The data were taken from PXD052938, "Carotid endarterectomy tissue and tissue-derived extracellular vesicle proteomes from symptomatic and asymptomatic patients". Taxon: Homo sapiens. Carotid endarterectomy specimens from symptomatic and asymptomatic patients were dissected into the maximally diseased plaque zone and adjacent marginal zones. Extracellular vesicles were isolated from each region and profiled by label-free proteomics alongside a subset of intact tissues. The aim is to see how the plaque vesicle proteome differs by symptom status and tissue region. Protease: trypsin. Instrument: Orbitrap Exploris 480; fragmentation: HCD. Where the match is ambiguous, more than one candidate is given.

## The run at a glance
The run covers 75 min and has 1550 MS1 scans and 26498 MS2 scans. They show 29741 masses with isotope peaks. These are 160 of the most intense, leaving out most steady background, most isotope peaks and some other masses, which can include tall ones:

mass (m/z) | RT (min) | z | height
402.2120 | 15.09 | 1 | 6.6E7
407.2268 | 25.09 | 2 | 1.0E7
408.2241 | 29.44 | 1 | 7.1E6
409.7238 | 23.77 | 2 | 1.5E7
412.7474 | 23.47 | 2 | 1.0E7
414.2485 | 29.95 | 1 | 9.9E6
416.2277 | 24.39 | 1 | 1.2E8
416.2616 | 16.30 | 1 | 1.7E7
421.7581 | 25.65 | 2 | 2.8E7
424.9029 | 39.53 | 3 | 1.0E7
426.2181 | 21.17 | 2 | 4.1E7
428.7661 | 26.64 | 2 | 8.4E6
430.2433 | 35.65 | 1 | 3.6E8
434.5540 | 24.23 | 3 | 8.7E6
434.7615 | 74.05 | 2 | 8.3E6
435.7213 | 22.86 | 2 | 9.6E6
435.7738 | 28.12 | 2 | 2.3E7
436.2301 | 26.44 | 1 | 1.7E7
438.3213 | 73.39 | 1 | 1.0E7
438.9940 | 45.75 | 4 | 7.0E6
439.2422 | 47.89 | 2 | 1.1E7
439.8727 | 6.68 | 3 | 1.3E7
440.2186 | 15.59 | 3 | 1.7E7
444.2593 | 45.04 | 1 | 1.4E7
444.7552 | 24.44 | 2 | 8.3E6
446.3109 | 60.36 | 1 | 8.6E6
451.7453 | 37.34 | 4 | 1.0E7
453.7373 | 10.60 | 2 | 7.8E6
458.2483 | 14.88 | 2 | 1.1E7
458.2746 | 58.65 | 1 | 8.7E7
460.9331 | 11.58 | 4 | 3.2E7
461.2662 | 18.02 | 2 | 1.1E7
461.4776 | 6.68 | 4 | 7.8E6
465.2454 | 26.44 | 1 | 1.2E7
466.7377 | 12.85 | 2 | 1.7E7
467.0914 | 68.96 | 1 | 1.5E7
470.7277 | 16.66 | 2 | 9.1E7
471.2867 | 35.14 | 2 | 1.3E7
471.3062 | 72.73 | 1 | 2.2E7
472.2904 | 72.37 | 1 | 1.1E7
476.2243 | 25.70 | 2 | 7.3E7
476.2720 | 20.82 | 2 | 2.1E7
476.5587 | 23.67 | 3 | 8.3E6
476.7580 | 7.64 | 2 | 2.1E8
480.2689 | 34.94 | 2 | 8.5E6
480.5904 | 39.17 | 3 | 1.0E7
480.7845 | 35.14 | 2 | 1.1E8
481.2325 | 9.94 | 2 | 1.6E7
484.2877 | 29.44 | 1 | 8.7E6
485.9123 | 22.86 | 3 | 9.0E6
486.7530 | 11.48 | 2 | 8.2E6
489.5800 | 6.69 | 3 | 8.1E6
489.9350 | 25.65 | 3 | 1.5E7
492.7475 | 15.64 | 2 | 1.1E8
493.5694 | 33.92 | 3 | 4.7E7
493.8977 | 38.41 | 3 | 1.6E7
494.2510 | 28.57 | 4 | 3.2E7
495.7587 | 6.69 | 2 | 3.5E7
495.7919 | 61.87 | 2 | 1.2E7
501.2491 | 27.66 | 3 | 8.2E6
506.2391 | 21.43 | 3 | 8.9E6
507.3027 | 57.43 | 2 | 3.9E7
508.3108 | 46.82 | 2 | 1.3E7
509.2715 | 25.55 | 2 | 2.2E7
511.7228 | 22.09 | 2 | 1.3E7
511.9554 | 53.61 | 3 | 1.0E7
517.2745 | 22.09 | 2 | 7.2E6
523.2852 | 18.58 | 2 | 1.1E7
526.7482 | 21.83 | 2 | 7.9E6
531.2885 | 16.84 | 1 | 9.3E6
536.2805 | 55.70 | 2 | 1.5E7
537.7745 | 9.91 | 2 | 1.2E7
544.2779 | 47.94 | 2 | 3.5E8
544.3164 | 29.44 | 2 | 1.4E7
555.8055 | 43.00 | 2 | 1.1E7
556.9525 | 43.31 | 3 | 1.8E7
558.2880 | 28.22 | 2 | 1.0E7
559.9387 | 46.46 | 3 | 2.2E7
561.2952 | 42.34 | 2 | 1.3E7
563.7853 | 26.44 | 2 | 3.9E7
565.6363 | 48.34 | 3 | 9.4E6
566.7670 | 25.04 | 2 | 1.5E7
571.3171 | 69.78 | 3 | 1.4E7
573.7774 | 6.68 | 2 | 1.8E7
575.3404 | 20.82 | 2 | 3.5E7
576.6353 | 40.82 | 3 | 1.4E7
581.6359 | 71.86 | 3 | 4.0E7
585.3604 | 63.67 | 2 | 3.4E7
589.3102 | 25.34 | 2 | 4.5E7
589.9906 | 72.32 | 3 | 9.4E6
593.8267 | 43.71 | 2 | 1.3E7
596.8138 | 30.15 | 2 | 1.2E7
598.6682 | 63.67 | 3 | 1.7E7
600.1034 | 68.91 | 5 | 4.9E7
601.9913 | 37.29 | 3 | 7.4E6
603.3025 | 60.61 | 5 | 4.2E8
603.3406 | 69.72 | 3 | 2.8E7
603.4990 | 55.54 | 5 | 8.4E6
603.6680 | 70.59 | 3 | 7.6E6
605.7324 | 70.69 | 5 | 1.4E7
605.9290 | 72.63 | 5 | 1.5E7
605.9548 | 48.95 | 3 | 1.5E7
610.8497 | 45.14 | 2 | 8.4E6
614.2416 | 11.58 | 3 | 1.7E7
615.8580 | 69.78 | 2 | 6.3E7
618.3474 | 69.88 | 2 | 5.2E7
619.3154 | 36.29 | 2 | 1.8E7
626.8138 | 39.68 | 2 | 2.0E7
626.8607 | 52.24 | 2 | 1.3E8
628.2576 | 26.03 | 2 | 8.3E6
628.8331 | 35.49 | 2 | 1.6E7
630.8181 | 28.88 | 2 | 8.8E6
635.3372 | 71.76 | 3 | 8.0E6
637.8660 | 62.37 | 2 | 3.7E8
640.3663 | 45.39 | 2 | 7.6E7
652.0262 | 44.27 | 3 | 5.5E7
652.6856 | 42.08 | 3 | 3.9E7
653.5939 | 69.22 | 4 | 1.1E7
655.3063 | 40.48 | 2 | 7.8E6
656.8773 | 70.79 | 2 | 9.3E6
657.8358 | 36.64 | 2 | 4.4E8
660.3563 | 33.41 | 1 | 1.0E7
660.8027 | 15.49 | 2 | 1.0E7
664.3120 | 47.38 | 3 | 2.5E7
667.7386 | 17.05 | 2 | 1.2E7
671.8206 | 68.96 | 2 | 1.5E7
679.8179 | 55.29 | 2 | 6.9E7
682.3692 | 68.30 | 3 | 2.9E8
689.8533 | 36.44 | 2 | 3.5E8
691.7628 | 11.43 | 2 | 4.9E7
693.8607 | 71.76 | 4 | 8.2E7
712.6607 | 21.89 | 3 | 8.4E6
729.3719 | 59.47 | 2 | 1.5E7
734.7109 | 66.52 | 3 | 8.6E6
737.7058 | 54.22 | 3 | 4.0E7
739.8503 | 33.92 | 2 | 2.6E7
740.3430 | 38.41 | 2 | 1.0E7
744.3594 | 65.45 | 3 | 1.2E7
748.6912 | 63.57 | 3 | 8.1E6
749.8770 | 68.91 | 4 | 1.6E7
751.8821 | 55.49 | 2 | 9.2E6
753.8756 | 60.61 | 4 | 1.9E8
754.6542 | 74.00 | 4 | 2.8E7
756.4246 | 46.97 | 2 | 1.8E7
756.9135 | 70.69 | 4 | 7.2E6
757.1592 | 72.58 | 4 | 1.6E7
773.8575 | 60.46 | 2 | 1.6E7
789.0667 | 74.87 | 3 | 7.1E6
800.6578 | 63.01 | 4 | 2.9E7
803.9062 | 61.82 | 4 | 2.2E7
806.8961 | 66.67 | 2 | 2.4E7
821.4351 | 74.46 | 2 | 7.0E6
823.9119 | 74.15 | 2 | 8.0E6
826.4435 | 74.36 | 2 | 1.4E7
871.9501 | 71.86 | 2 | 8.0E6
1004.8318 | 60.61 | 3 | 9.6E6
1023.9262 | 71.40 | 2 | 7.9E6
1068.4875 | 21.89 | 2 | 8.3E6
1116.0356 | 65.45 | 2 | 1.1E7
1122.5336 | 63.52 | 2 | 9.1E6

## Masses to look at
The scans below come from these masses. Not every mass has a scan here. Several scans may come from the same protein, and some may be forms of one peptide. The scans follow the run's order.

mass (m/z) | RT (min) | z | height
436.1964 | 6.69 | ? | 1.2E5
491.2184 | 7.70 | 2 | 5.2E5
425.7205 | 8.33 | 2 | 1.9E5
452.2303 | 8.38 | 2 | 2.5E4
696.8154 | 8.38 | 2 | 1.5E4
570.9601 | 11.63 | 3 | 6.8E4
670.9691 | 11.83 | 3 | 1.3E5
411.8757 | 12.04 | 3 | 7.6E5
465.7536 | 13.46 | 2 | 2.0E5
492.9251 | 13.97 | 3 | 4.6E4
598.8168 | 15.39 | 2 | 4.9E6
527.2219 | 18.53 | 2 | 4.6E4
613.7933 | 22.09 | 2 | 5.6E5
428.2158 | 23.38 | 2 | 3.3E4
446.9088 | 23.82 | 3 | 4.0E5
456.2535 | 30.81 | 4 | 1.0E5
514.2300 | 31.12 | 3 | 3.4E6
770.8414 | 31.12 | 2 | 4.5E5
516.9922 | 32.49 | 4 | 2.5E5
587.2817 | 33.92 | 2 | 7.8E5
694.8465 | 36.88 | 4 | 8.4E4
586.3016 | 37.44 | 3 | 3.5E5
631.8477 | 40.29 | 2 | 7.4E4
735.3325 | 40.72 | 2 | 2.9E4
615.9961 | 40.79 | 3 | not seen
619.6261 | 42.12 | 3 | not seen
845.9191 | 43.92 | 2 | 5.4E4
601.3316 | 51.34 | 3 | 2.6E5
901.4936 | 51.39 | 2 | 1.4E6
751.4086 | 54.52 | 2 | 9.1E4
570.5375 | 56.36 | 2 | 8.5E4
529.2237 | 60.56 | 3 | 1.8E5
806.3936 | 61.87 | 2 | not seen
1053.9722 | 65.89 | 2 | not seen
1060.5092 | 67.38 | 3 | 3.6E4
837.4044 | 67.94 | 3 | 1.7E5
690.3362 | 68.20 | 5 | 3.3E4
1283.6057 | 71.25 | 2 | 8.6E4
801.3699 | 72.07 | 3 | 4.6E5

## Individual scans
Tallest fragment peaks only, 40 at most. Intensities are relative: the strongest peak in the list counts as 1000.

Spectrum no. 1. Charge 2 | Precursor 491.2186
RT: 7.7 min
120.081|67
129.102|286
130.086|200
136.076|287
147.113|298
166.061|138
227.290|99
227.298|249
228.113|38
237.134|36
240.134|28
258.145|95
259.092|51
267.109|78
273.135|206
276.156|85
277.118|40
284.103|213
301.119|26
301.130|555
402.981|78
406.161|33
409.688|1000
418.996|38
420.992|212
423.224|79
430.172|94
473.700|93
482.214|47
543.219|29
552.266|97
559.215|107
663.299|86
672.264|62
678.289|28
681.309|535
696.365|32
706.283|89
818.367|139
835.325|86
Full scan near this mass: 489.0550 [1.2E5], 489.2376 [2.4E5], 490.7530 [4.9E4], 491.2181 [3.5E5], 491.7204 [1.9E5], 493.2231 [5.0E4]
Assignments:
409.69 y6^2
301.13 b2
681.31 y5
147.11 y1
136.08 imm(Y)
129.10 y1-H2O
273.14 a2
130.09 y1-NH3
818.37 y6
559.22 b4
552.27 y4
258.15 y2-H2O
430.17 b3
706.28 b5
835.33 b6
663.30 y5-H2O
276.16 y2
423.22 y3
267.11 internal-HE
120.08 imm(F)
259.09 internal-EE
482.21 p-H2O^2
277.12 internal-EF
406.16 internal-EEF
543.22 internal-HEEF
678.29 a5
Leading candidate: YHEEFEK (confidence 0.99)
Protein: LIM and SH3 domain protein 1 (LASP1, Q14847)

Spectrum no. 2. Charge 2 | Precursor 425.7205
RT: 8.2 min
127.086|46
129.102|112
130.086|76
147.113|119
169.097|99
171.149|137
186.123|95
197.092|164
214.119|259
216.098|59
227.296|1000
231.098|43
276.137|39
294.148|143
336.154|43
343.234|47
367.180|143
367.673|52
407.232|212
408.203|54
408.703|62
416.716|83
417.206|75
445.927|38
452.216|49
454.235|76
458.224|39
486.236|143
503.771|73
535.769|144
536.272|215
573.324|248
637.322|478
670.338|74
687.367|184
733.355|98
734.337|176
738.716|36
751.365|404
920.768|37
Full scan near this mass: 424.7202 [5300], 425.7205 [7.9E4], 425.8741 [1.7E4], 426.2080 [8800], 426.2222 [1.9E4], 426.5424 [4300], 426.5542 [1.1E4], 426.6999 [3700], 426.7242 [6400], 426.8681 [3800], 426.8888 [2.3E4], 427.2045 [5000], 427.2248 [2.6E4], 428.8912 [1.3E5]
Assignments:
637.32 y5
751.37 y6
214.12 b2
573.32 y5-CH4SO
536.27 y4
407.23 y3
687.37 y6-CH4SO
734.34 y6-NH3
197.09 b2-NH3
294.15 y2
367.18 y6-H2O^2
147.11 y1
129.10 y1-H2O
733.36 y6-H2O
186.12 a2
416.72 p-H2O^2
130.09 y1-NH3
417.21 p-NH3^2
216.10 internal-NT
367.67 y6-NH3^2
343.23 y3-CH4SO
231.10 internal-TE
276.14 y2-H2O
458.22 internal-NTEL
Leading candidate: VNTELM(ox)K (confidence 0.99)
Protein: Tripeptidyl-peptidase 1 (TPP1, O14773)

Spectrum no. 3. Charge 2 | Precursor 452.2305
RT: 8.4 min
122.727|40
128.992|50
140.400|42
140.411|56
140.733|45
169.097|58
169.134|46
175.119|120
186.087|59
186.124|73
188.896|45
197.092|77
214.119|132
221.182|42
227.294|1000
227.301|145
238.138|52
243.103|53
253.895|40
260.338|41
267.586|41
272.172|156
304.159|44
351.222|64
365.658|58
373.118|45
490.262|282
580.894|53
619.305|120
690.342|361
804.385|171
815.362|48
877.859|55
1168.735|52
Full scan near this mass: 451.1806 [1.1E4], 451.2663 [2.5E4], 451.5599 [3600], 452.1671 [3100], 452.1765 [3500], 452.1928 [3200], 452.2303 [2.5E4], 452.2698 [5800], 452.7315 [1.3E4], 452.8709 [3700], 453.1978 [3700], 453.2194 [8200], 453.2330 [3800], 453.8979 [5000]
Assignments:
690.34 y6
490.26 y4
804.39 y7
214.12 b2
619.31 y5
175.12 y1
197.09 b2-NH3
186.12 a2
304.16 y2
Leading candidate: VNAESVER (confidence 0.99)
Protein: Tumor necrosis factor receptor superfamily member 11B (TNFRSF11B, O00300)

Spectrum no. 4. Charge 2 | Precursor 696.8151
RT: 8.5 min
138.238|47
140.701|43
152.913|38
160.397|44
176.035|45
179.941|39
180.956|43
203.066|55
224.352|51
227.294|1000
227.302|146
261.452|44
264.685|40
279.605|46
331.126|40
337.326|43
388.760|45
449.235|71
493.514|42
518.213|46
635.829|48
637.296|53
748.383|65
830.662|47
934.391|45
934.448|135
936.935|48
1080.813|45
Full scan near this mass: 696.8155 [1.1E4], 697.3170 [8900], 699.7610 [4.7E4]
Assignments:
934.45 y9
449.24 y4
748.38 y7
203.07 b2
331.13 b3
Leading candidate: SDQQGEALDSSQK (confidence 0.90)
Protein: Leucine-rich repeat flightless-interacting protein 1 (LRRFIP1, Q32MZ4)

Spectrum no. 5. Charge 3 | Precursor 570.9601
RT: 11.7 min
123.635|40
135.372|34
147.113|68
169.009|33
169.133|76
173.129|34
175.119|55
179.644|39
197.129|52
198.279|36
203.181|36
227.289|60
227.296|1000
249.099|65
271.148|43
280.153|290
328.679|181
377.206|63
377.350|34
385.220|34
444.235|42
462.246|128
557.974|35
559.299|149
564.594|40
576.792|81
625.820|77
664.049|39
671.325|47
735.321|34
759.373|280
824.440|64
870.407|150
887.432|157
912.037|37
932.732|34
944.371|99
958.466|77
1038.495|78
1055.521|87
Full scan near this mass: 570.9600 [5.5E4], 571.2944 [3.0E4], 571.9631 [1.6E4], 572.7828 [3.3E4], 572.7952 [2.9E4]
Assignments:
280.15 b5^2
759.37 y6
328.68 b6^2
887.43 y7
870.41 y7-NH3
559.30 b5
462.25 b4
1055.52 y9
576.79 y10^2
1038.50 y9-NH3
958.47 y8
169.13 internal-PV-CO
249.10 b2-NH3
824.44 b8
377.21 b7^2
175.12 y1
197.13 internal-PV
271.15 b5-H2O^2
444.24 b4-H2O
385.22 y3-NH3
Leading candidate: QHPVPPPAQNQN(deam)QVR (confidence 0.40); QHPVPPPAQN(deam)QNQVR (confidence 0.25); QHPVPPPAQNQ(deam)NQVR (confidence 0.20); QHPVPPPAQNQNQ(deam)VR (confidence 0.10)
Localization is not certain.
Protein: Zyxin (ZYX, Q15942)

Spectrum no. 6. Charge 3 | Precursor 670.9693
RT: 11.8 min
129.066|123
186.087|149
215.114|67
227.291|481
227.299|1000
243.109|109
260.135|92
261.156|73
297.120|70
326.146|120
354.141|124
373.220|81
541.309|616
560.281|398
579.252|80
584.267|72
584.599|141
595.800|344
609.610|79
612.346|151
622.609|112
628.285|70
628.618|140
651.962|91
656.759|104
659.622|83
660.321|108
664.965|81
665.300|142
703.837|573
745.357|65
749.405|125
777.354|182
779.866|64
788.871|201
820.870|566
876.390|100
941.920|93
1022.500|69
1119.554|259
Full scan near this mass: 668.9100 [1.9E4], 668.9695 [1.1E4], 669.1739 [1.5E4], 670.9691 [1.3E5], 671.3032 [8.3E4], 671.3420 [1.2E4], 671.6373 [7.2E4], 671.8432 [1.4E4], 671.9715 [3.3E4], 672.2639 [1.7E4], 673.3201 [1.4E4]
Assignments:
541.31 y5
703.84 y14^2
820.87 y16^2
560.28 y11^2
595.80 y12^2
1119.55 y11
788.87 y16-CH4SO^2
777.35 y15^2
612.35 y6
186.09 b3
665.30 p-NH3^3
628.62 y19^3 M+1
749.41 y7
354.14 b5-NH3
129.07 b2
243.11 b4
660.32 y13^2
876.39 y17-NH3^2
941.92 y19^2
651.96 y20^3
373.22 y3
664.97 p-H2O^3
579.25 internal-PTGDHA
628.29 y19^3
1022.50 y10
215.11 a4
745.36 y15-CH4SO^2
Leading candidate: GAGGQSM(ox)SEAPTGDHAPAPTR (confidence 0.99)
Protein: Latent-transforming growth factor beta-binding protein 2 (LTBP2, Q14767)

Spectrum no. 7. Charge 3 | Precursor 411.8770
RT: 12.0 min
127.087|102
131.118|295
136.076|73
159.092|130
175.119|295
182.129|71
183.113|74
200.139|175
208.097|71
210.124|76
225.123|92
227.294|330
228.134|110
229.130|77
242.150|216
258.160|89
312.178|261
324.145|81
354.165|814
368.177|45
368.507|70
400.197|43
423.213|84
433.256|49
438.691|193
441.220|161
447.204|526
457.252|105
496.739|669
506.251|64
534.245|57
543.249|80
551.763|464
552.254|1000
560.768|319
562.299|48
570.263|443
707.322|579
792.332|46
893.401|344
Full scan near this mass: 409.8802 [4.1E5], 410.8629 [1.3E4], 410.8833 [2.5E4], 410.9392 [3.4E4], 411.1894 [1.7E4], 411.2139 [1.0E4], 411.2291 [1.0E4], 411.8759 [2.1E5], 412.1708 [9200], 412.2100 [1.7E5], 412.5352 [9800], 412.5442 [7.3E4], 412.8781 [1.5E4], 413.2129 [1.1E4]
Assignments:
552.25 y4-H2O
354.17 y5^2
496.74 y7^2
707.32 y5
447.20 y6^2
551.76 y8-H2O^2
570.26 y4
893.40 y6
560.77 y8^2
175.12 y1
312.18 y2
242.15 b2
438.69 y6-NH3^2
200.14 internal-QV-CO
441.22 y3
159.09 imm(W)
228.13 internal-QV
225.12 b2-NH3
423.21 y3-H2O
324.15 internal-WH
Leading candidate: IQVWHEEHR (confidence 0.99)
Protein: Moesin (MSN, P26038)

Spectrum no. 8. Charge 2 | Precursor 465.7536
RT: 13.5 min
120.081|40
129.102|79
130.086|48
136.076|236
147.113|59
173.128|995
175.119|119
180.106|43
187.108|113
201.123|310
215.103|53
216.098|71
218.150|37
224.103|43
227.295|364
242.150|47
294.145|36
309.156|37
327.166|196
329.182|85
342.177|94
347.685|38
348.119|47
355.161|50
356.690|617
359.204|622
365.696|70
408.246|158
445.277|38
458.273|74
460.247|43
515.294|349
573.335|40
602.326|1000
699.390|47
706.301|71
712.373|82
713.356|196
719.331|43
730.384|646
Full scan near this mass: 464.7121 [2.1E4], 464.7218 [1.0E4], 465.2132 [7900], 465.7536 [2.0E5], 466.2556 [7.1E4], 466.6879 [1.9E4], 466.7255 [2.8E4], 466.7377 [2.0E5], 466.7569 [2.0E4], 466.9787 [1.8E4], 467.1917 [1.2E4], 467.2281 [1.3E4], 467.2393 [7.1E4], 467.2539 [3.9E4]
Assignments:
602.33 y6
173.13 a2
730.38 y7
359.20 y3
356.69 y7-H2O^2
515.29 y5
201.12 b2
713.36 y7-NH3
175.12 y1
342.18 y3-NH3
329.18 b3
712.37 y7-H2O
458.27 y4
216.10 internal-QS
365.70 y7^2
242.15 internal-LQ
Leading candidate: SLQSGVPSR (confidence 0.99)
Protein: Immunoglobulin kappa variable 1-39 (IGKV1-39, P01597) (or a close relative)

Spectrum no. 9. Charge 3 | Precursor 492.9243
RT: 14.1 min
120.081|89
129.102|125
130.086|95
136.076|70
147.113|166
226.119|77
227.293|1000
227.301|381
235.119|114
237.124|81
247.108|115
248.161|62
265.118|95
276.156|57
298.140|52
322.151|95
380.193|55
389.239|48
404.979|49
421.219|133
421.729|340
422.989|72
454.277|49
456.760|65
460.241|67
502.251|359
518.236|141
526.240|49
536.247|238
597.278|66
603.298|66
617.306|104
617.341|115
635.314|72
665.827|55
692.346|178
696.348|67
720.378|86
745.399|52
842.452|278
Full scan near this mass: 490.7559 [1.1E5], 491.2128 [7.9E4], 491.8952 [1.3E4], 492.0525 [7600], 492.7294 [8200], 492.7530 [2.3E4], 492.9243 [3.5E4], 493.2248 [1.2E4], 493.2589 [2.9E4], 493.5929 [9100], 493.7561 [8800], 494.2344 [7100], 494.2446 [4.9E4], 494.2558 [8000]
Assignments:
421.73 y7^2
842.45 y7
536.25 b5
147.11 y1
518.24 b5-H2O
129.10 y1-H2O
617.34 y5
235.12 b2
617.31 b6-H2O
130.09 y1-NH3
635.31 b6
136.08 imm(Y)
696.35 internal-PQYHAV
597.28 internal-PQYHA
665.83 b12^2
298.14 internal-PEA
745.40 y6
454.28 y4
526.24 internal-PQYH
Leading candidate: HPEATVPQYHAVK (confidence 0.99)
Protein: Integrin alpha-7 (ITGA7, Q13683)

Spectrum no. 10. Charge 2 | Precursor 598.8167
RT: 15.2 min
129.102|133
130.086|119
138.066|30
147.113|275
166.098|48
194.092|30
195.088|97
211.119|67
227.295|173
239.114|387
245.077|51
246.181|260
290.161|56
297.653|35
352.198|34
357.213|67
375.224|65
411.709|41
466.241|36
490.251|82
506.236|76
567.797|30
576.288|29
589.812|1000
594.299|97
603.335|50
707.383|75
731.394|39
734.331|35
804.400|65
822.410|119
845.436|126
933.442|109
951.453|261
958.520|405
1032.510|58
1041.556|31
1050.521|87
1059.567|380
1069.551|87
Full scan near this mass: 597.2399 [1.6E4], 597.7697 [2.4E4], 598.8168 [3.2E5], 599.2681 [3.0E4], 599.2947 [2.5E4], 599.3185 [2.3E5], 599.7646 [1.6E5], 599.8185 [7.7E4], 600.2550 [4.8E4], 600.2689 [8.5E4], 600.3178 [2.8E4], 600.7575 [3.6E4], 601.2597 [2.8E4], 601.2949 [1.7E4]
Assignments:
589.81 p-H2O^2
958.52 y8
239.11 b2
1059.57 y9
147.11 y1
951.45 b8
246.18 y2
129.10 y1-H2O
845.44 y7
130.09 y1-NH3
822.41 b7
933.44 b8-H2O
594.30 b5
1050.52 b9
490.25 y4
707.38 b6
211.12 a2
357.21 y3-H2O
804.40 b7-H2O
375.22 y3
1032.51 b9-H2O
245.08 internal-DE
603.34 y5
411.71 b7^2
731.39 y6
466.24 b4
297.65 b5^2
352.20 b3
1041.56 y9-H2O
576.29 b5-H2O
Leading candidate: HTLNQIDEVK (confidence 0.99)
Protein: Alpha-2-HS-glycoprotein (AHSG, P02765)

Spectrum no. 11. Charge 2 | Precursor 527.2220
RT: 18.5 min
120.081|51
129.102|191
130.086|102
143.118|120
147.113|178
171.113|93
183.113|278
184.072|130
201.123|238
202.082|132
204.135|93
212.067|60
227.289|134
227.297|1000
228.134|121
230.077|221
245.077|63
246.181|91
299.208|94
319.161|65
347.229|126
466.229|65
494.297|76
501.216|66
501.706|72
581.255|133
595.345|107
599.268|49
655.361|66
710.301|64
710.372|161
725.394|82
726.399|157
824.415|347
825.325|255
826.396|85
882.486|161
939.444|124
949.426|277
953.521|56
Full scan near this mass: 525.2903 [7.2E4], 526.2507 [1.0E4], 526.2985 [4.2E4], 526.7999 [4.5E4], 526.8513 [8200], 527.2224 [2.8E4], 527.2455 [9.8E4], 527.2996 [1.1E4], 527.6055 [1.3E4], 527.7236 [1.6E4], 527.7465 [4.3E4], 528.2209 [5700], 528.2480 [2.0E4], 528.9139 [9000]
Assignments:
825.33 y7
201.12 a2
129.10 y1-H2O
147.11 y1
581.26 y5
130.09 y1-NH3
204.14 y2
319.16 y3
466.23 y4
710.30 y6
120.08 imm(F)
Leading candidate: EVDEDFDGK (confidence 0.99)
Protein: EF-hand domain-containing protein D1 (EFHD1, Q9BUP0)
Probably co-isolated: NDNDTFTVK (2+, m/z 527.25): b2 230.08, y2 246.18, y3 347.23, y4 494.30, y5 595.35, y6 710.37, y7 824.42, y8 939.44

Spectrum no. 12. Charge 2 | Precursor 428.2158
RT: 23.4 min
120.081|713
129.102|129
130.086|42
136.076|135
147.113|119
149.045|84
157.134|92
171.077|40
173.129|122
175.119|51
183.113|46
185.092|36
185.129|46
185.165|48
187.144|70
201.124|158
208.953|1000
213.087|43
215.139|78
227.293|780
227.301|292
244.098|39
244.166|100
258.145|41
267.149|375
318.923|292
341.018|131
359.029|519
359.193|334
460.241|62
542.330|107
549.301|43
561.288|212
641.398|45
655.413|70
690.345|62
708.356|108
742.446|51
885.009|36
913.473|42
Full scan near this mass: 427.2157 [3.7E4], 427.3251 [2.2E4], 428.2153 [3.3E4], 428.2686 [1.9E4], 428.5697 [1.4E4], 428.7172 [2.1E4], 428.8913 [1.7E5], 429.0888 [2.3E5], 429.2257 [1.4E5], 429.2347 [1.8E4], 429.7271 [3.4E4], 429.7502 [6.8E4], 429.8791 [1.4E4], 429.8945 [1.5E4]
Assignments:
120.08 imm(F)
267.15 a2
359.19 y3
561.29 y5
129.10 y1-H2O
147.11 y1
708.36 y6
460.24 y4
690.35 y6-H2O
130.09 y1-NH3
Leading candidate: FFTTPDK (confidence 0.99)
Protein: Fibroleukin (FGL2, Q14314)

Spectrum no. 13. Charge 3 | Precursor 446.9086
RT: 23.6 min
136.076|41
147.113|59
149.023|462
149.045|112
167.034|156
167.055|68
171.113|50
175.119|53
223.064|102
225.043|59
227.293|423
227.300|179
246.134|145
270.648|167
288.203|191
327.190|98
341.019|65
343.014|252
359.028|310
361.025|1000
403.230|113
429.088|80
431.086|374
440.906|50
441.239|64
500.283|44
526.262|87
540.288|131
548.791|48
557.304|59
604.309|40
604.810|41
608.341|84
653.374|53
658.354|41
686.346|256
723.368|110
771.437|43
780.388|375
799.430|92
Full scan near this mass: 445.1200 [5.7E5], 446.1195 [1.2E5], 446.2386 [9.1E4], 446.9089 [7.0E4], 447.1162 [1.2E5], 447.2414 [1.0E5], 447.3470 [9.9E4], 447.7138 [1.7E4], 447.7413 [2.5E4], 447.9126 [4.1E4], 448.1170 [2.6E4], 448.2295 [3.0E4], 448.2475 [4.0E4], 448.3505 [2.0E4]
Assignments:
686.35 b6
288.20 y2
270.65 y4^2
540.29 y4
403.23 y3
327.19 y5^2
799.43 b7
526.26 b9^2
441.24 p-H2O^3 M+1
557.30 b5
175.12 y1
653.37 y5
440.91 p-H2O^3
500.28 b4
771.44 a7
658.35 a6
Leading candidate: RTLEGELHDLR (confidence 0.99)
Protein: Prelamin-A/C (LMNA, P02545)

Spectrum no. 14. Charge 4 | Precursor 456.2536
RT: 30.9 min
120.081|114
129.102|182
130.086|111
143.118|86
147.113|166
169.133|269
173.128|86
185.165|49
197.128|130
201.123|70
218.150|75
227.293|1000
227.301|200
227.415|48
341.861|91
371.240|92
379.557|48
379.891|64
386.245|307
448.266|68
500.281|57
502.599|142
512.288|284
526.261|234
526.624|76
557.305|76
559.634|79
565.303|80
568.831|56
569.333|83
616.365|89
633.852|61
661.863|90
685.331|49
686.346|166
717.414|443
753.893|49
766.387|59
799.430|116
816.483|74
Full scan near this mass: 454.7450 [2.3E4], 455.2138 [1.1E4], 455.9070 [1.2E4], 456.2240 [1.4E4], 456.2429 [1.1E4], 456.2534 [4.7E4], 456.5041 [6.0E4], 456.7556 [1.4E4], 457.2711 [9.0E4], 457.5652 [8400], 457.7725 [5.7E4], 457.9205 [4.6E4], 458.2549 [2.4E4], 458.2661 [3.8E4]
Against scan 13, the neutral mass is about 483.28 Da heavier. The peaks in common include scan 13's b4, b5, b6, b7 and b9^2. Shifted by that mass, divided by the ion's charge: that scan's y4^2 to 512.29 (y9^2 here), y5^2 to 568.83 (y10^2 here).
Assignments:
386.25 y7^2
512.29 y9^2
526.26 b9^2
129.10 y1-H2O
147.11 y1
686.35 b6
502.60 b13^3
799.43 b7
130.09 y1-NH3
371.24 b3
341.86 y9^3
661.86 y12^2
557.31 b5
218.15 y2
201.12 y2-NH3
379.89 y10^3 M+1
500.28 b4
568.83 y10^2
379.56 y10^3
Leading candidate: RTLEGELHDLRGQVAK (confidence 0.99)
Protein: Prelamin-A/C (LMNA, P02545)

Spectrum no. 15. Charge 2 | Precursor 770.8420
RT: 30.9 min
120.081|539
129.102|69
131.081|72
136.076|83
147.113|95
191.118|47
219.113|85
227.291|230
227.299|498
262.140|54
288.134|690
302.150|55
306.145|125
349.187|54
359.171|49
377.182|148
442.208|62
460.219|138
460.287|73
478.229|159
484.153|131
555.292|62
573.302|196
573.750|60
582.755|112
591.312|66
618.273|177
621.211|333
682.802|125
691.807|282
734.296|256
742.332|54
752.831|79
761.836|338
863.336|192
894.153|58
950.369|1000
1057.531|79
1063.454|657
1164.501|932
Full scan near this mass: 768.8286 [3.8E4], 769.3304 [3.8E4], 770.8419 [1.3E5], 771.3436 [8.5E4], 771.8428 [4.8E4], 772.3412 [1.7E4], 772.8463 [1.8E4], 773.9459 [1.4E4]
Assignments:
950.37 y7
1164.50 y9
288.13 b3-H2O
1063.45 y8
120.08 imm(F)
761.84 p-H2O^2
621.21 y4
691.81 y11^2
734.30 y5
573.30 b6-H2O
863.34 y6
618.27 y10^2
478.23 b5
377.18 b4
460.22 b5-H2O
484.15 y3
306.15 b3
682.80 y11-H2O^2
582.76 y9^2
147.11 y1
219.11 internal-FA
1057.53 b10
131.08 a2
129.10 y1-H2O
591.31 b6
573.75 y9-H2O^2
349.19 a4
262.14 y2
742.33 y12^2
359.17 b4-H2O
191.12 internal-FA-CO
Leading candidate: GTFATLSELHC(cys)DK (confidence 0.90)
Protein: Hemoglobin subunit beta (HBB, P68871) (or a close relative)

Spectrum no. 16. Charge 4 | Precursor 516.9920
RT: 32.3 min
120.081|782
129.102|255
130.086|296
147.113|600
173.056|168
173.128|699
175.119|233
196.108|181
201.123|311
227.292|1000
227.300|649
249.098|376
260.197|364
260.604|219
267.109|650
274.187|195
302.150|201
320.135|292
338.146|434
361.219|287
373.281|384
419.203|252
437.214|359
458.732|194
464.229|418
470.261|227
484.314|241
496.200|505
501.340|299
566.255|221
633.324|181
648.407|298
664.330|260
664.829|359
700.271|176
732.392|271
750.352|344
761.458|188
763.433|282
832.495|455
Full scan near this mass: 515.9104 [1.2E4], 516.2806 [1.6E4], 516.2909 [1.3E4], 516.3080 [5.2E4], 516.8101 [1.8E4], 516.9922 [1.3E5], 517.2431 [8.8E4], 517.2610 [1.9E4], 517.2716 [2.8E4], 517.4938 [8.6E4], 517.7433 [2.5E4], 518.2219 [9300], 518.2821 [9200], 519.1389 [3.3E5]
Assignments:
120.08 imm(F)
267.11 b2
147.11 y1
338.15 b3
249.10 b2-H2O
437.21 b4
664.83 y11^2 M+1
750.35 y13^2
130.09 y1-NH3
320.14 b3-H2O
664.33 y11^2
129.10 y1-H2O
419.20 b4-H2O
566.26 b5
Leading candidate: EHAVEGDC(triox)DFQLLKLDGK (confidence 0.35)
Protein: Alpha-2-HS-glycoprotein (AHSG, P02765), if the peptide is right

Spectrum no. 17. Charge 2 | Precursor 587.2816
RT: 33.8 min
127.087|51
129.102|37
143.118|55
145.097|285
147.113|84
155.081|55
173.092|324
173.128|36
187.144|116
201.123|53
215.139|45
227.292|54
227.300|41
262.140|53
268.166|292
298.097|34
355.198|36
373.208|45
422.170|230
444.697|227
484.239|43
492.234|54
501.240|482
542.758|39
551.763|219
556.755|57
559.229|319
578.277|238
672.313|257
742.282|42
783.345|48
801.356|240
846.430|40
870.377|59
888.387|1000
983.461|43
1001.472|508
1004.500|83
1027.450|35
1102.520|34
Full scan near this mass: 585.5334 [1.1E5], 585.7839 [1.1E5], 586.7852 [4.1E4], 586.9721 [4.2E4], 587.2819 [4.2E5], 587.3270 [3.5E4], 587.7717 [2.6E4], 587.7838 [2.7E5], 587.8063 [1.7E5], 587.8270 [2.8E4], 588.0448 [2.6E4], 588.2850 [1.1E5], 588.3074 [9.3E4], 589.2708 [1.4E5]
Assignments:
888.39 y7
1001.47 y8
501.24 y8^2
173.09 b2
559.23 y4
268.17 b3-H2O
145.10 a2
672.31 y5
801.36 y6
578.28 p-H2O^2
422.17 y3
444.70 y7^2
551.76 y9^2
187.14 internal-TL-CO
147.11 y1
870.38 y7-H2O
155.08 b2-H2O
492.23 y8-H2O^2
262.14 y2
201.12 internal-LS
783.35 y6-H2O
373.21 b4
215.14 internal-TL
983.46 y8-H2O
484.24 b5-H2O
542.76 y9-H2O^2
129.10 y1-H2O
355.20 b4-H2O
173.13 internal-LS-CO
1027.45 b9
1102.52 y9
298.10 internal-HC(cam)
Leading candidate: ATLSELHC(cam)DK (confidence 0.99)
Protein: Hemoglobin subunit beta (HBB, P68871) (or a close relative)

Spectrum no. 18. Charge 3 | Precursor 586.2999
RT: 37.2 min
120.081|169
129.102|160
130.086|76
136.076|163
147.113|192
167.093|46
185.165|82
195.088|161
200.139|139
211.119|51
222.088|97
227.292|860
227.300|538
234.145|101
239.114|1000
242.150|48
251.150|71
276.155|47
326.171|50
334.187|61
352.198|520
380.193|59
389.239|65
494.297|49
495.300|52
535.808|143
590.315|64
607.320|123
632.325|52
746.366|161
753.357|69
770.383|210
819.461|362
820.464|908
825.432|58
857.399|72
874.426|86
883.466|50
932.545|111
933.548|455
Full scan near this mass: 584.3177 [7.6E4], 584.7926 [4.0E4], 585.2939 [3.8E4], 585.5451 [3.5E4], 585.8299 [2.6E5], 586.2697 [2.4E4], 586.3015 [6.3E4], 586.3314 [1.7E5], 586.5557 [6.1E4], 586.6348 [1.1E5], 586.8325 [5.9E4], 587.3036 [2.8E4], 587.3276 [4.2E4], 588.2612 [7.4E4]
Assignments:
770.38 b6
147.11 y1
136.08 imm(Y)
746.37 y6
129.10 y1-H2O
200.14 a2
607.32 b5
874.43 y7
130.09 y1-NH3
857.40 y7-NH3
753.36 b6-NH3
389.24 y3
632.33 y5
883.47 b7
276.16 y2
Leading candidate: NLEHLYLQNNEIEK (confidence 0.99)
Protein: Osteomodulin (OMD, Q99983)
Probably co-isolated: THLPEVFLSK (2+, m/z 585.83): y2 234.15, b2 239.11, b3 352.20, y4 494.30, y7 819.46, y8 932.55

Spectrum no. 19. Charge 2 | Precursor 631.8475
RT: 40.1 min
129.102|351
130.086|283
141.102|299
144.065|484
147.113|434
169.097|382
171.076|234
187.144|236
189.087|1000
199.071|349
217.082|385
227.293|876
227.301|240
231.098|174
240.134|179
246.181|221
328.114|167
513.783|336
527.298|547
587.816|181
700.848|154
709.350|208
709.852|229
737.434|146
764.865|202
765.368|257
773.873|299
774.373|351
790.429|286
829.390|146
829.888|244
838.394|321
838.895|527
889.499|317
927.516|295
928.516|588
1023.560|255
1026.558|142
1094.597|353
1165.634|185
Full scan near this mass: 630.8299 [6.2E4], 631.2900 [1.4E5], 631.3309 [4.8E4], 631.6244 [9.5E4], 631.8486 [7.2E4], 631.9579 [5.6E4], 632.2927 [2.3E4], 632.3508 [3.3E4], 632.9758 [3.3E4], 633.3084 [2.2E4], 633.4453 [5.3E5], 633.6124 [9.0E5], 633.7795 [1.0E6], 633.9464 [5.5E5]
Assignments:
527.30 y4
147.11 y1
169.10 b2
1094.60 y11
129.10 y1-H2O
141.10 a2
130.09 y1-NH3
1023.56 y10
1165.63 y12
240.13 b3
737.43 y6
Leading candidate: PAAGGTAPLPPWK (confidence 0.99)
Protein: Zyxin (ZYX, Q15942)

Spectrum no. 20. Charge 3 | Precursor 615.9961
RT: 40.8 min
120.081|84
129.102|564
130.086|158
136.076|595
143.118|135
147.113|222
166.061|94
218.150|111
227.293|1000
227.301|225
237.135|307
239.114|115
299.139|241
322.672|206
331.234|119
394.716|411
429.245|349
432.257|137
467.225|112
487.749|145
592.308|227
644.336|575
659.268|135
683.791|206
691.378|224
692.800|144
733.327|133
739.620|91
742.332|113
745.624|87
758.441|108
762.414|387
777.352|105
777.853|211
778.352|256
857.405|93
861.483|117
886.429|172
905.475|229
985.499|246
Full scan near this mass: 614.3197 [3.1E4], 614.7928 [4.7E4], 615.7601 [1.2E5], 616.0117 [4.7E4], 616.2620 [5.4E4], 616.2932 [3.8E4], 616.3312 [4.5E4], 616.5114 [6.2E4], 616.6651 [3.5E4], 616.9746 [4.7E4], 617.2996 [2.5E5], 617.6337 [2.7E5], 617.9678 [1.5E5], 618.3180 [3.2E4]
Assignments:
136.08 imm(Y)
129.10 y1-H2O
762.41 y7
429.25 y4
985.50 b9
592.31 y5
691.38 y6
147.11 y1
886.43 b8
130.09 y1-NH3
659.27 internal-PPEGYD
861.48 y8
218.15 y2
Leading candidate: VKPPEGYDVVAVYPNAK (confidence 0.99)
Protein: PDZ and LIM domain protein 4 (PDLIM4, P50479)

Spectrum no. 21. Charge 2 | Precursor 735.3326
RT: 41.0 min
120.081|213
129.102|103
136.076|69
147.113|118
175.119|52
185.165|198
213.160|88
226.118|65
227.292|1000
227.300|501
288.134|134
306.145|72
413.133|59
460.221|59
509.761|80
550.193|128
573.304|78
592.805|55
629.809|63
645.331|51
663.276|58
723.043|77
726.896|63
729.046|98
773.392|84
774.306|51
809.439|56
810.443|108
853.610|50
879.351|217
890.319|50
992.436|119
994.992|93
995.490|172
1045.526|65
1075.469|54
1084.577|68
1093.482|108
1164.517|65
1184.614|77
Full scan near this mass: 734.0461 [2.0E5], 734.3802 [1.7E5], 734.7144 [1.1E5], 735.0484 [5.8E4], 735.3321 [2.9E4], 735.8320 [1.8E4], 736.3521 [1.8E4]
Against scan 15, this peptide measures about 71.02 Da lighter. Shared peaks include that scan's b3 and y1. Shifted by that mass: scan 15's y3 to 413.13, y4 to 550.19, y5 to 663.28, y7 to 879.35, y8 to 992.44.
Assignments:
879.35 y7
120.08 imm(F)
288.13 b3-H2O
550.19 y4
992.44 y8
147.11 y1
1093.48 y9
129.10 y1-H2O
573.30 b6-H2O
306.15 b3
1164.52 y10
460.22 b5-H2O
413.13 y3
663.28 y5
1075.47 y9-H2O
774.31 y6-H2O
Leading candidate: GTFATLSELHC(triox)DK (confidence 0.90)
Protein: Hemoglobin subunit beta (HBB, P68871) (or a close relative)

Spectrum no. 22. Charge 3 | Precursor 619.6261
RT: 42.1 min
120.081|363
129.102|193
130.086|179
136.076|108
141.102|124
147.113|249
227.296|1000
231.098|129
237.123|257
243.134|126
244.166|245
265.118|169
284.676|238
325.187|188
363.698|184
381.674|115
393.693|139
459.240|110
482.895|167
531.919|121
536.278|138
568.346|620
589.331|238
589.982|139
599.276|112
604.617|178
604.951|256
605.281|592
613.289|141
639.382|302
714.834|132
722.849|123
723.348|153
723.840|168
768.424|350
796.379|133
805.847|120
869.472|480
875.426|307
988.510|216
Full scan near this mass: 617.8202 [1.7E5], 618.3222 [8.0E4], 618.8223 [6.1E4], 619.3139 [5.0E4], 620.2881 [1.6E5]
Assignments: none
Leading candidate: no confident match

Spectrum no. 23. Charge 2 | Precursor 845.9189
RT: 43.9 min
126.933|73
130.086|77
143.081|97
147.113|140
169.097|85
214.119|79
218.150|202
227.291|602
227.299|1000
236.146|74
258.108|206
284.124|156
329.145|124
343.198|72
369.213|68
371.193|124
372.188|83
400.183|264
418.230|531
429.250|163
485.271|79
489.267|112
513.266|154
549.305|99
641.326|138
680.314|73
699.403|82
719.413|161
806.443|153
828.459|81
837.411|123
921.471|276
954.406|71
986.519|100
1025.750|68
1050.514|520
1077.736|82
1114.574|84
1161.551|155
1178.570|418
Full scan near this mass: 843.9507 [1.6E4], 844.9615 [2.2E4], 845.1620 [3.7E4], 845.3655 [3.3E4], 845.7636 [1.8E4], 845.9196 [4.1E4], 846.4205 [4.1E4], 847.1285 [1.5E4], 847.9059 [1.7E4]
Assignments:
1050.51 y10
1178.57 y11
921.47 y9
400.18 b5
258.11 internal-QE
218.15 y2
719.41 y7
1161.55 y11-NH3
513.27 b6
806.44 y8
147.11 y1
641.33 b7
329.15 internal-AAGE
371.19 internal-ELQ
837.41 p-NH3^2
986.52 y10-CH4SO
549.31 y5
143.08 b2
1114.57 y11-CH4SO
372.19 a5
214.12 b3
485.27 a6
130.09 y1-NH3
Leading candidate: AAAGELQEDSGLM(ox)ALAK (confidence 0.99)
Protein: EF-hand domain-containing protein D1 (EFHD1, Q9BUP0)

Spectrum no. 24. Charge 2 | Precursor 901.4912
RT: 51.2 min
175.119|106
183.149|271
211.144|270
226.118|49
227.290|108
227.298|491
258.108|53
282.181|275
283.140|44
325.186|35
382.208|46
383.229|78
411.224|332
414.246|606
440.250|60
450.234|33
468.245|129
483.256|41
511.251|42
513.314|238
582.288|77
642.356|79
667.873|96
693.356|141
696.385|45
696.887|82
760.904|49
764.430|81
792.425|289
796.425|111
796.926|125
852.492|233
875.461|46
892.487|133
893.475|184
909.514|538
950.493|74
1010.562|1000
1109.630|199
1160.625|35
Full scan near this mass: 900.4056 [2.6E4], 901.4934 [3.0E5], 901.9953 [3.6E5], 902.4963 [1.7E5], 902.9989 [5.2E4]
Assignments:
1010.56 y10
414.25 y4
909.51 y9
411.22 b4
792.43 b8
282.18 b3
183.15 a2
211.14 b2
513.31 y5
852.49 y8
1109.63 y11
893.48 b9
693.36 b7
892.49 p-H2O^2
468.25 b5
796.93 y16^2 M+1
796.43 y16^2
175.12 y1
667.87 y13^2
764.43 a8
642.36 y6
383.23 a4
950.49 b10
440.25 a5
258.11 internal-AEG
760.90 y15^2
226.12 internal-PQ
875.46 b9-H2O
382.21 internal-GPQV
696.39 y14^2
283.14 internal-GPQ
483.26 internal-PQVTG
1160.63 b12
325.19 internal-PQV
450.23 b5-H2O
Leading candidate: PLAEGPQVTGPIEVPAAR (confidence 0.99)
Protein: Cysteine-rich protein 2 (CRIP2, P52943)

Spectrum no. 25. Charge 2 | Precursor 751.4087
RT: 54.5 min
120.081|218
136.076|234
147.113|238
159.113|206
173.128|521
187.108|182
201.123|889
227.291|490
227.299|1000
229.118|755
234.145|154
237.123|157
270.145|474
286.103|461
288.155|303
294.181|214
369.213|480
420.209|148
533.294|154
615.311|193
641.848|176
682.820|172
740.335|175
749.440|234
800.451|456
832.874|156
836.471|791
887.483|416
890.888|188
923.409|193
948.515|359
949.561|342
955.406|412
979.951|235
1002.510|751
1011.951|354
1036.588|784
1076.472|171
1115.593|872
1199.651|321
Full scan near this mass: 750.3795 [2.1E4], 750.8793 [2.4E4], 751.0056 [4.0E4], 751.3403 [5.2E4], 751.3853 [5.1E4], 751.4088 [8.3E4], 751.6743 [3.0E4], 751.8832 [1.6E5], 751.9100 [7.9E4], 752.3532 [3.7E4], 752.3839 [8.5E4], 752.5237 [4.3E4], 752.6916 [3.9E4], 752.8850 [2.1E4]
Assignments:
201.12 b2
1115.59 y11
1002.51 y10
173.13 a2
369.21 b4-H2O
270.15 b3-H2O
800.45 y8
887.48 y9
288.16 b3
147.11 y1
533.29 y5
420.21 y4
Leading candidate: SISVIDSPGILSGEK (confidence 0.99)
Protein: EH domain-containing protein 4 (EHD4, Q9H223)

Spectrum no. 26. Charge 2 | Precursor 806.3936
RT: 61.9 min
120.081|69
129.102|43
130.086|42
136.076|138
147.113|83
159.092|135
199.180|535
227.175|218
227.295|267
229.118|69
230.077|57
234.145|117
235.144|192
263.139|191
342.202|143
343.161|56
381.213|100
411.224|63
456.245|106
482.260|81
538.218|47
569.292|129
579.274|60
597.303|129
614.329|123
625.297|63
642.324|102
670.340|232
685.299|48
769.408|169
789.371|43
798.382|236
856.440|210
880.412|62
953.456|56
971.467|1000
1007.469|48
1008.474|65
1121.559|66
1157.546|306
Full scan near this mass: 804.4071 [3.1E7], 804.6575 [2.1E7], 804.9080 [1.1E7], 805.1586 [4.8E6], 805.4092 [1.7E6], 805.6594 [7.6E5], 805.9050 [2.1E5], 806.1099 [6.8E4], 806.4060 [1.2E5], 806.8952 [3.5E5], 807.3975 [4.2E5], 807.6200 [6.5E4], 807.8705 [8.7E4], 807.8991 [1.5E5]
Assignments:
235.14 a2
263.14 b2
136.08 imm(Y)
147.11 y1
538.22 y4
129.10 y1-H2O
130.09 y1-NH3
Leading candidate: VYVELQ(deam)ELVM(ox)DEK (confidence 0.30)
Protein: Band 3 anion transport protein (SLC4A1, P02730), if the peptide is right

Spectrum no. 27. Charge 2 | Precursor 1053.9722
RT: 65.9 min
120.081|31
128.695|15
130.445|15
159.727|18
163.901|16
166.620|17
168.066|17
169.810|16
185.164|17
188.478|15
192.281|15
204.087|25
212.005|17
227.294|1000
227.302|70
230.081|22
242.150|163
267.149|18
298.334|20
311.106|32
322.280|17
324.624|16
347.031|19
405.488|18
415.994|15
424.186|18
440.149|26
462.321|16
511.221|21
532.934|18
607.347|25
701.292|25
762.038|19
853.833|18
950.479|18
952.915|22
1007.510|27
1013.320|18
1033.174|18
Assignments:
311.11 b2
120.08 imm(F)
1007.51 y9
440.15 b3
607.35 y5
950.48 y8
Leading candidate: YM(ox)EFDLNGNGDIDIM(ox)SLK (confidence 0.90)
Protein: Allograft inflammatory factor 1 (AIF1, P55008)

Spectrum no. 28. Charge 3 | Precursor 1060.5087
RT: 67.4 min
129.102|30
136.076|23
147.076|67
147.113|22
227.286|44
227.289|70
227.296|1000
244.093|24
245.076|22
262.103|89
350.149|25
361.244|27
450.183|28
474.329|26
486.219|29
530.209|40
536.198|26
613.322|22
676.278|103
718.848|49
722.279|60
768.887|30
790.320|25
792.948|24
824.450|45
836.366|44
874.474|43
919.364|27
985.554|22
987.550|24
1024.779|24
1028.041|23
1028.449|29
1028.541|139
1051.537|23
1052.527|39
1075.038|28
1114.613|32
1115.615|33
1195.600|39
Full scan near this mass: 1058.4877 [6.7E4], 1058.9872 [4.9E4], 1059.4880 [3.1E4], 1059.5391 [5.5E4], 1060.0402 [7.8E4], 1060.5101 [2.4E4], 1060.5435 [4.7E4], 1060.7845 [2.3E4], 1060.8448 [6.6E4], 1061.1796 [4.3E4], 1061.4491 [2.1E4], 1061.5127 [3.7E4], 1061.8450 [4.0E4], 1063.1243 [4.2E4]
Assignments:
676.28 y6
262.10 y2
147.08 y1
718.85 b14^2
824.45 b8
530.21 internal-PETSD
1195.60 b23^2
486.22 b5
450.18 y4
919.36 y8
790.32 y7
244.09 y2-H2O
245.08 y2-NH3
613.32 internal-PLSSVE
Leading candidate: SPSDVKPLPSPDTDVPLSSVEIENPETSDQ (confidence 0.90)
Protein: Glycophorin-A (GYPA, P02724)
Probably co-isolated: ADGEYWLGLQNM(ox)HLLTLK (2+, m/z 1059.54): y1 147.11, y3 361.24, y4 474.33, b5 536.20, b6 722.28, y8 985.55

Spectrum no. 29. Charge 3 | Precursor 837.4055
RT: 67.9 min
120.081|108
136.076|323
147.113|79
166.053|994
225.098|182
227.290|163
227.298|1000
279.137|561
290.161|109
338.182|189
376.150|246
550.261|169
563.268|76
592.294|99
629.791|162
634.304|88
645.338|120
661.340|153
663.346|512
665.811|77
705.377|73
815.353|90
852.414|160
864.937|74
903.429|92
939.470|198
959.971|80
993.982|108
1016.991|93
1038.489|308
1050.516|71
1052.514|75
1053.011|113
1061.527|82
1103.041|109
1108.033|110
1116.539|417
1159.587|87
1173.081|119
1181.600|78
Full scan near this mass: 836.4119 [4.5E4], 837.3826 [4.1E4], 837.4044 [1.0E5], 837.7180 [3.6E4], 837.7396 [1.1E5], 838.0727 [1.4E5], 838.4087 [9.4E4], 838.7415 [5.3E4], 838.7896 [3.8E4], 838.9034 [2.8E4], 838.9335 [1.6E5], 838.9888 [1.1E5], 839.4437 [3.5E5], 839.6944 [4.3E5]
Assignments:
166.05 y1
279.14 y2
663.35 b6
1116.54 b20^2
136.08 imm(Y)
1038.49 b9
376.15 internal-PYD
939.47 y8
338.18 b3
225.10 b2
550.26 b5
629.79 b11^2
661.34 internal-PHINAQ
645.34 b6-H2O
1173.08 b21^2
1053.01 b19^2 M+1
1108.03 b20-NH3^2
1016.99 b18^2
903.43 b16^2
959.97 b17^2
1181.60 y10
1052.51 b19^2
Leading candidate: HSLPDLPYDYGALEPHINAQIM(ox) (confidence 0.99)
Protein: Superoxide dismutase [Mn], mitochondrial (SOD2, P04179)

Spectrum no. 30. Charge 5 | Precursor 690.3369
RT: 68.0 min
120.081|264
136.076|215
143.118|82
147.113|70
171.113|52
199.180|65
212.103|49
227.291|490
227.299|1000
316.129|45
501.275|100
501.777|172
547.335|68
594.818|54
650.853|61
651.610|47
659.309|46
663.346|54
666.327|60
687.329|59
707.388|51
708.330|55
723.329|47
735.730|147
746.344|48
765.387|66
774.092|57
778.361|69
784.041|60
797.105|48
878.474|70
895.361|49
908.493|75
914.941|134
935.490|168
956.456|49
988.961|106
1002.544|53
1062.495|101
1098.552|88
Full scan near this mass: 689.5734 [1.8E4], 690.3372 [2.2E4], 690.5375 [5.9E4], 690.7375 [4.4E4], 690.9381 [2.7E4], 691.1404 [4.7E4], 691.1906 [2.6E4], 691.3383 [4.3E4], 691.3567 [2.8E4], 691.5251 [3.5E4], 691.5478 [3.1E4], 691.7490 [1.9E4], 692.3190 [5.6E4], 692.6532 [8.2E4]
Assignments:
120.08 imm(F)
136.08 imm(Y)
935.49 b10
914.94 y15^2
1062.50 b20^2
1098.55 b11
147.11 y1
878.47 b9
547.34 y4
199.18 a2
784.04 y19^3
708.33 y17^3
663.35 b13^2
746.34 y18^3
659.31 y16^3
Leading candidate: LITHGLGGEGYLNFM(ox)GNEFGHPEWLDFPRK (confidence 0.90)
Protein: 1,4-alpha-glucan-branching enzyme (GBE1, Q04446)

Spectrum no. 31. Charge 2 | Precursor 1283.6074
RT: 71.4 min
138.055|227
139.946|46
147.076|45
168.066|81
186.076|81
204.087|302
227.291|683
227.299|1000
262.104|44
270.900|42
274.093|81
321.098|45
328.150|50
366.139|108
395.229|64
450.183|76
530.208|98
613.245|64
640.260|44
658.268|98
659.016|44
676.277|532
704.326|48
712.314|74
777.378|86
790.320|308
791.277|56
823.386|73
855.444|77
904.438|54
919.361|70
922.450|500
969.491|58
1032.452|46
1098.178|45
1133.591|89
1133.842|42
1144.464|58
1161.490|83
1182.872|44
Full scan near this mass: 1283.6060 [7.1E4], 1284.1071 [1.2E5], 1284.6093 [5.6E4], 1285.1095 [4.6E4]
Compared with scan 28, the neutral mass is about 613.30 Da lighter. Shared peaks include that scan's y1, y2, y4, y6, y7 and y8.
Assignments:
676.28 y6
922.45 b9
790.32 y7
658.27 y6-H2O
530.21 internal-PETSD
1161.49 y10
450.18 y4
823.39 b8
919.36 y8
613.25 internal-PSPDTD
395.23 b4
1144.46 y10-NH3
904.44 b9-H2O
328.15 internal-PET
1032.45 y9
147.08 y1
262.10 y2
Leading candidate: PLPSPDTDVPLSSVEIENPETSDQ (confidence 0.90)
Protein: Glycophorin-A (GYPA, P02724)

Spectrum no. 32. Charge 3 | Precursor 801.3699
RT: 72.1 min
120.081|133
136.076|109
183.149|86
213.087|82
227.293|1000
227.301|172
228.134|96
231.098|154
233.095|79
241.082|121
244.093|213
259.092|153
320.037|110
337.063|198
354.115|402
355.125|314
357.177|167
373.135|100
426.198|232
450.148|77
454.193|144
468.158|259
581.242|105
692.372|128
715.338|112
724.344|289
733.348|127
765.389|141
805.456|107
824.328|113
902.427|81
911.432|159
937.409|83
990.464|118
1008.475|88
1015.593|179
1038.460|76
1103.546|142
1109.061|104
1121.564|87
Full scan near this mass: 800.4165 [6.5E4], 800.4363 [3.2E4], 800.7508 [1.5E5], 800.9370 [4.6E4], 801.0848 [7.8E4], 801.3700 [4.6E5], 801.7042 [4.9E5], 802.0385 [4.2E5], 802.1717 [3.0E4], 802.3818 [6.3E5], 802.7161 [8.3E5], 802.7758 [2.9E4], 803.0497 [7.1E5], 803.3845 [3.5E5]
Assignments:
354.12 y2
355.13 b3-H2O
724.34 b13-H2O^2
468.16 y3
244.09 internal-EN
337.06 internal-NC(cys)
357.18 internal-LDQ
911.43 b16^2
231.10 a2
259.09 b2
454.19 b4-H2O
1103.55 b10-H2O
733.35 b13^2
241.08 b2-H2O
990.46 b9-H2O
824.33 y6
715.34 y18^3
581.24 y4
373.14 b3
228.13 internal-LN
1008.48 b9
1121.56 b10
937.41 y7
902.43 b16-H2O^2
450.15 y3-H2O
1038.46 y8
Leading candidate: EENVGLHQTLDQTLNELNC(cys)I (confidence 0.85)
Protein: Tropomyosin alpha-4 chain (TPM4, P67936)

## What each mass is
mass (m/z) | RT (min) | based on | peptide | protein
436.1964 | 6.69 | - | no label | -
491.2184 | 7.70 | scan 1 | YHEEFEK | LASP1
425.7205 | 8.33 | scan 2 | VNTELM(ox)K | TPP1
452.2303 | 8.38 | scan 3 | VNAESVER | TNFRSF11B
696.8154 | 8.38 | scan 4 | SDQQGEALDSSQK | LRRFIP1
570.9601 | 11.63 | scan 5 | QHPVPPPAQNQN(deam)QVR (site uncertain) | ZYX
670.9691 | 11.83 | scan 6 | GAGGQSM(ox)SEAPTGDHAPAPTR | LTBP2
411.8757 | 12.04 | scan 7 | IQVWHEEHR | MSN
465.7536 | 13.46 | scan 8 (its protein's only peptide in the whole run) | SLQSGVPSR | IGKV1-39 (or a close relative) (rests on one peptide)
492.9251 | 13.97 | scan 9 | HPEATVPQYHAVK | ITGA7
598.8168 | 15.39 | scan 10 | HTLNQIDEVK | AHSG
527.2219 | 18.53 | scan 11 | EVDEDFDGK | EFHD1
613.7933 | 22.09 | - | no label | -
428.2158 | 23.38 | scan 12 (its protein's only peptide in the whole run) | FFTTPDK | FGL2 (rests on one peptide)
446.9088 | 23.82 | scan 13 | RTLEGELHDLR | LMNA
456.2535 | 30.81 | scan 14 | RTLEGELHDLRGQVAK | LMNA
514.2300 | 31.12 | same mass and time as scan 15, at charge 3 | GTFATLSELHC(cys)DK | HBB (or a close relative)
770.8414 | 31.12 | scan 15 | GTFATLSELHC(cys)DK | HBB (or a close relative)
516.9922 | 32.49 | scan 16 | EHAVEGDC(triox)DFQLLKLDGK (only a guess) | AHSG, if the peptide is right
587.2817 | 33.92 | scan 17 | ATLSELHC(cam)DK | HBB (or a close relative)
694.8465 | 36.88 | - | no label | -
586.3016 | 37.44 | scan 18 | NLEHLYLQNNEIEK | OMD
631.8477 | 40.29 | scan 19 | PAAGGTAPLPPWK | ZYX
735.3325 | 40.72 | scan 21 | GTFATLSELHC(triox)DK | HBB (or a close relative)
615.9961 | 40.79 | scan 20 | VKPPEGYDVVAVYPNAK | PDLIM4
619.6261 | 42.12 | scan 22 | no label | -
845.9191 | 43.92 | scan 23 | AAAGELQEDSGLM(ox)ALAK | EFHD1
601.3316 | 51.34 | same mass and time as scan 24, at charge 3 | PLAEGPQVTGPIEVPAAR | CRIP2
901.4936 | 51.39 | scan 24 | PLAEGPQVTGPIEVPAAR | CRIP2
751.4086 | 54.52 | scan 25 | SISVIDSPGILSGEK | EHD4
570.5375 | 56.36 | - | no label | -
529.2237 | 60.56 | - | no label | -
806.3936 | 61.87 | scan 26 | VYVELQ(deam)ELVM(ox)DEK (only a guess) | SLC4A1, if the peptide is right
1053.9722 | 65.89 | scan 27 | YM(ox)EFDLNGNGDIDIM(ox)SLK | AIF1
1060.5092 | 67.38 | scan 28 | SPSDVKPLPSPDTDVPLSSVEIENPETSDQ | GYPA
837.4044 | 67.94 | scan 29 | HSLPDLPYDYGALEPHINAQIM(ox) | SOD2
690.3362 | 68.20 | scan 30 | LITHGLGGEGYLNFM(ox)GNEFGHPEWLDFPRK | GBE1
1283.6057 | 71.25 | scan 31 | PLPSPDTDVPLSSVEIENPETSDQ | GYPA
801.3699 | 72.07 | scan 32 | EENVGLHQTLDQTLNELNC(cys)I | TPM4

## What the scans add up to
- Scans 5 and 19: 2 peptides of Zyxin (ZYX, Q15942). These scans cover residues 189-201 and 329-343 of its 572 residues.
- Scans 11 and 23: 2 peptides of EF-hand domain-containing protein D1 (EFHD1, Q9BUP0). These scans cover residues 137-145 and 158-174 of its 239 residues.
- Scans 13 and 14: 2 peptides of Prelamin-A/C (LMNA, P02545). These scans cover residues 156-171 of its 664 residues.
- Scans 15, 17 and 21: 2 peptides of Hemoglobin subunit beta (HBB, P68871). These scans cover residues 84-96 of its 147 residues.
- Scans 28 and 31: 2 peptides of Glycophorin-A (GYPA, P02724). These scans cover residues 121-150 of its 150 residues.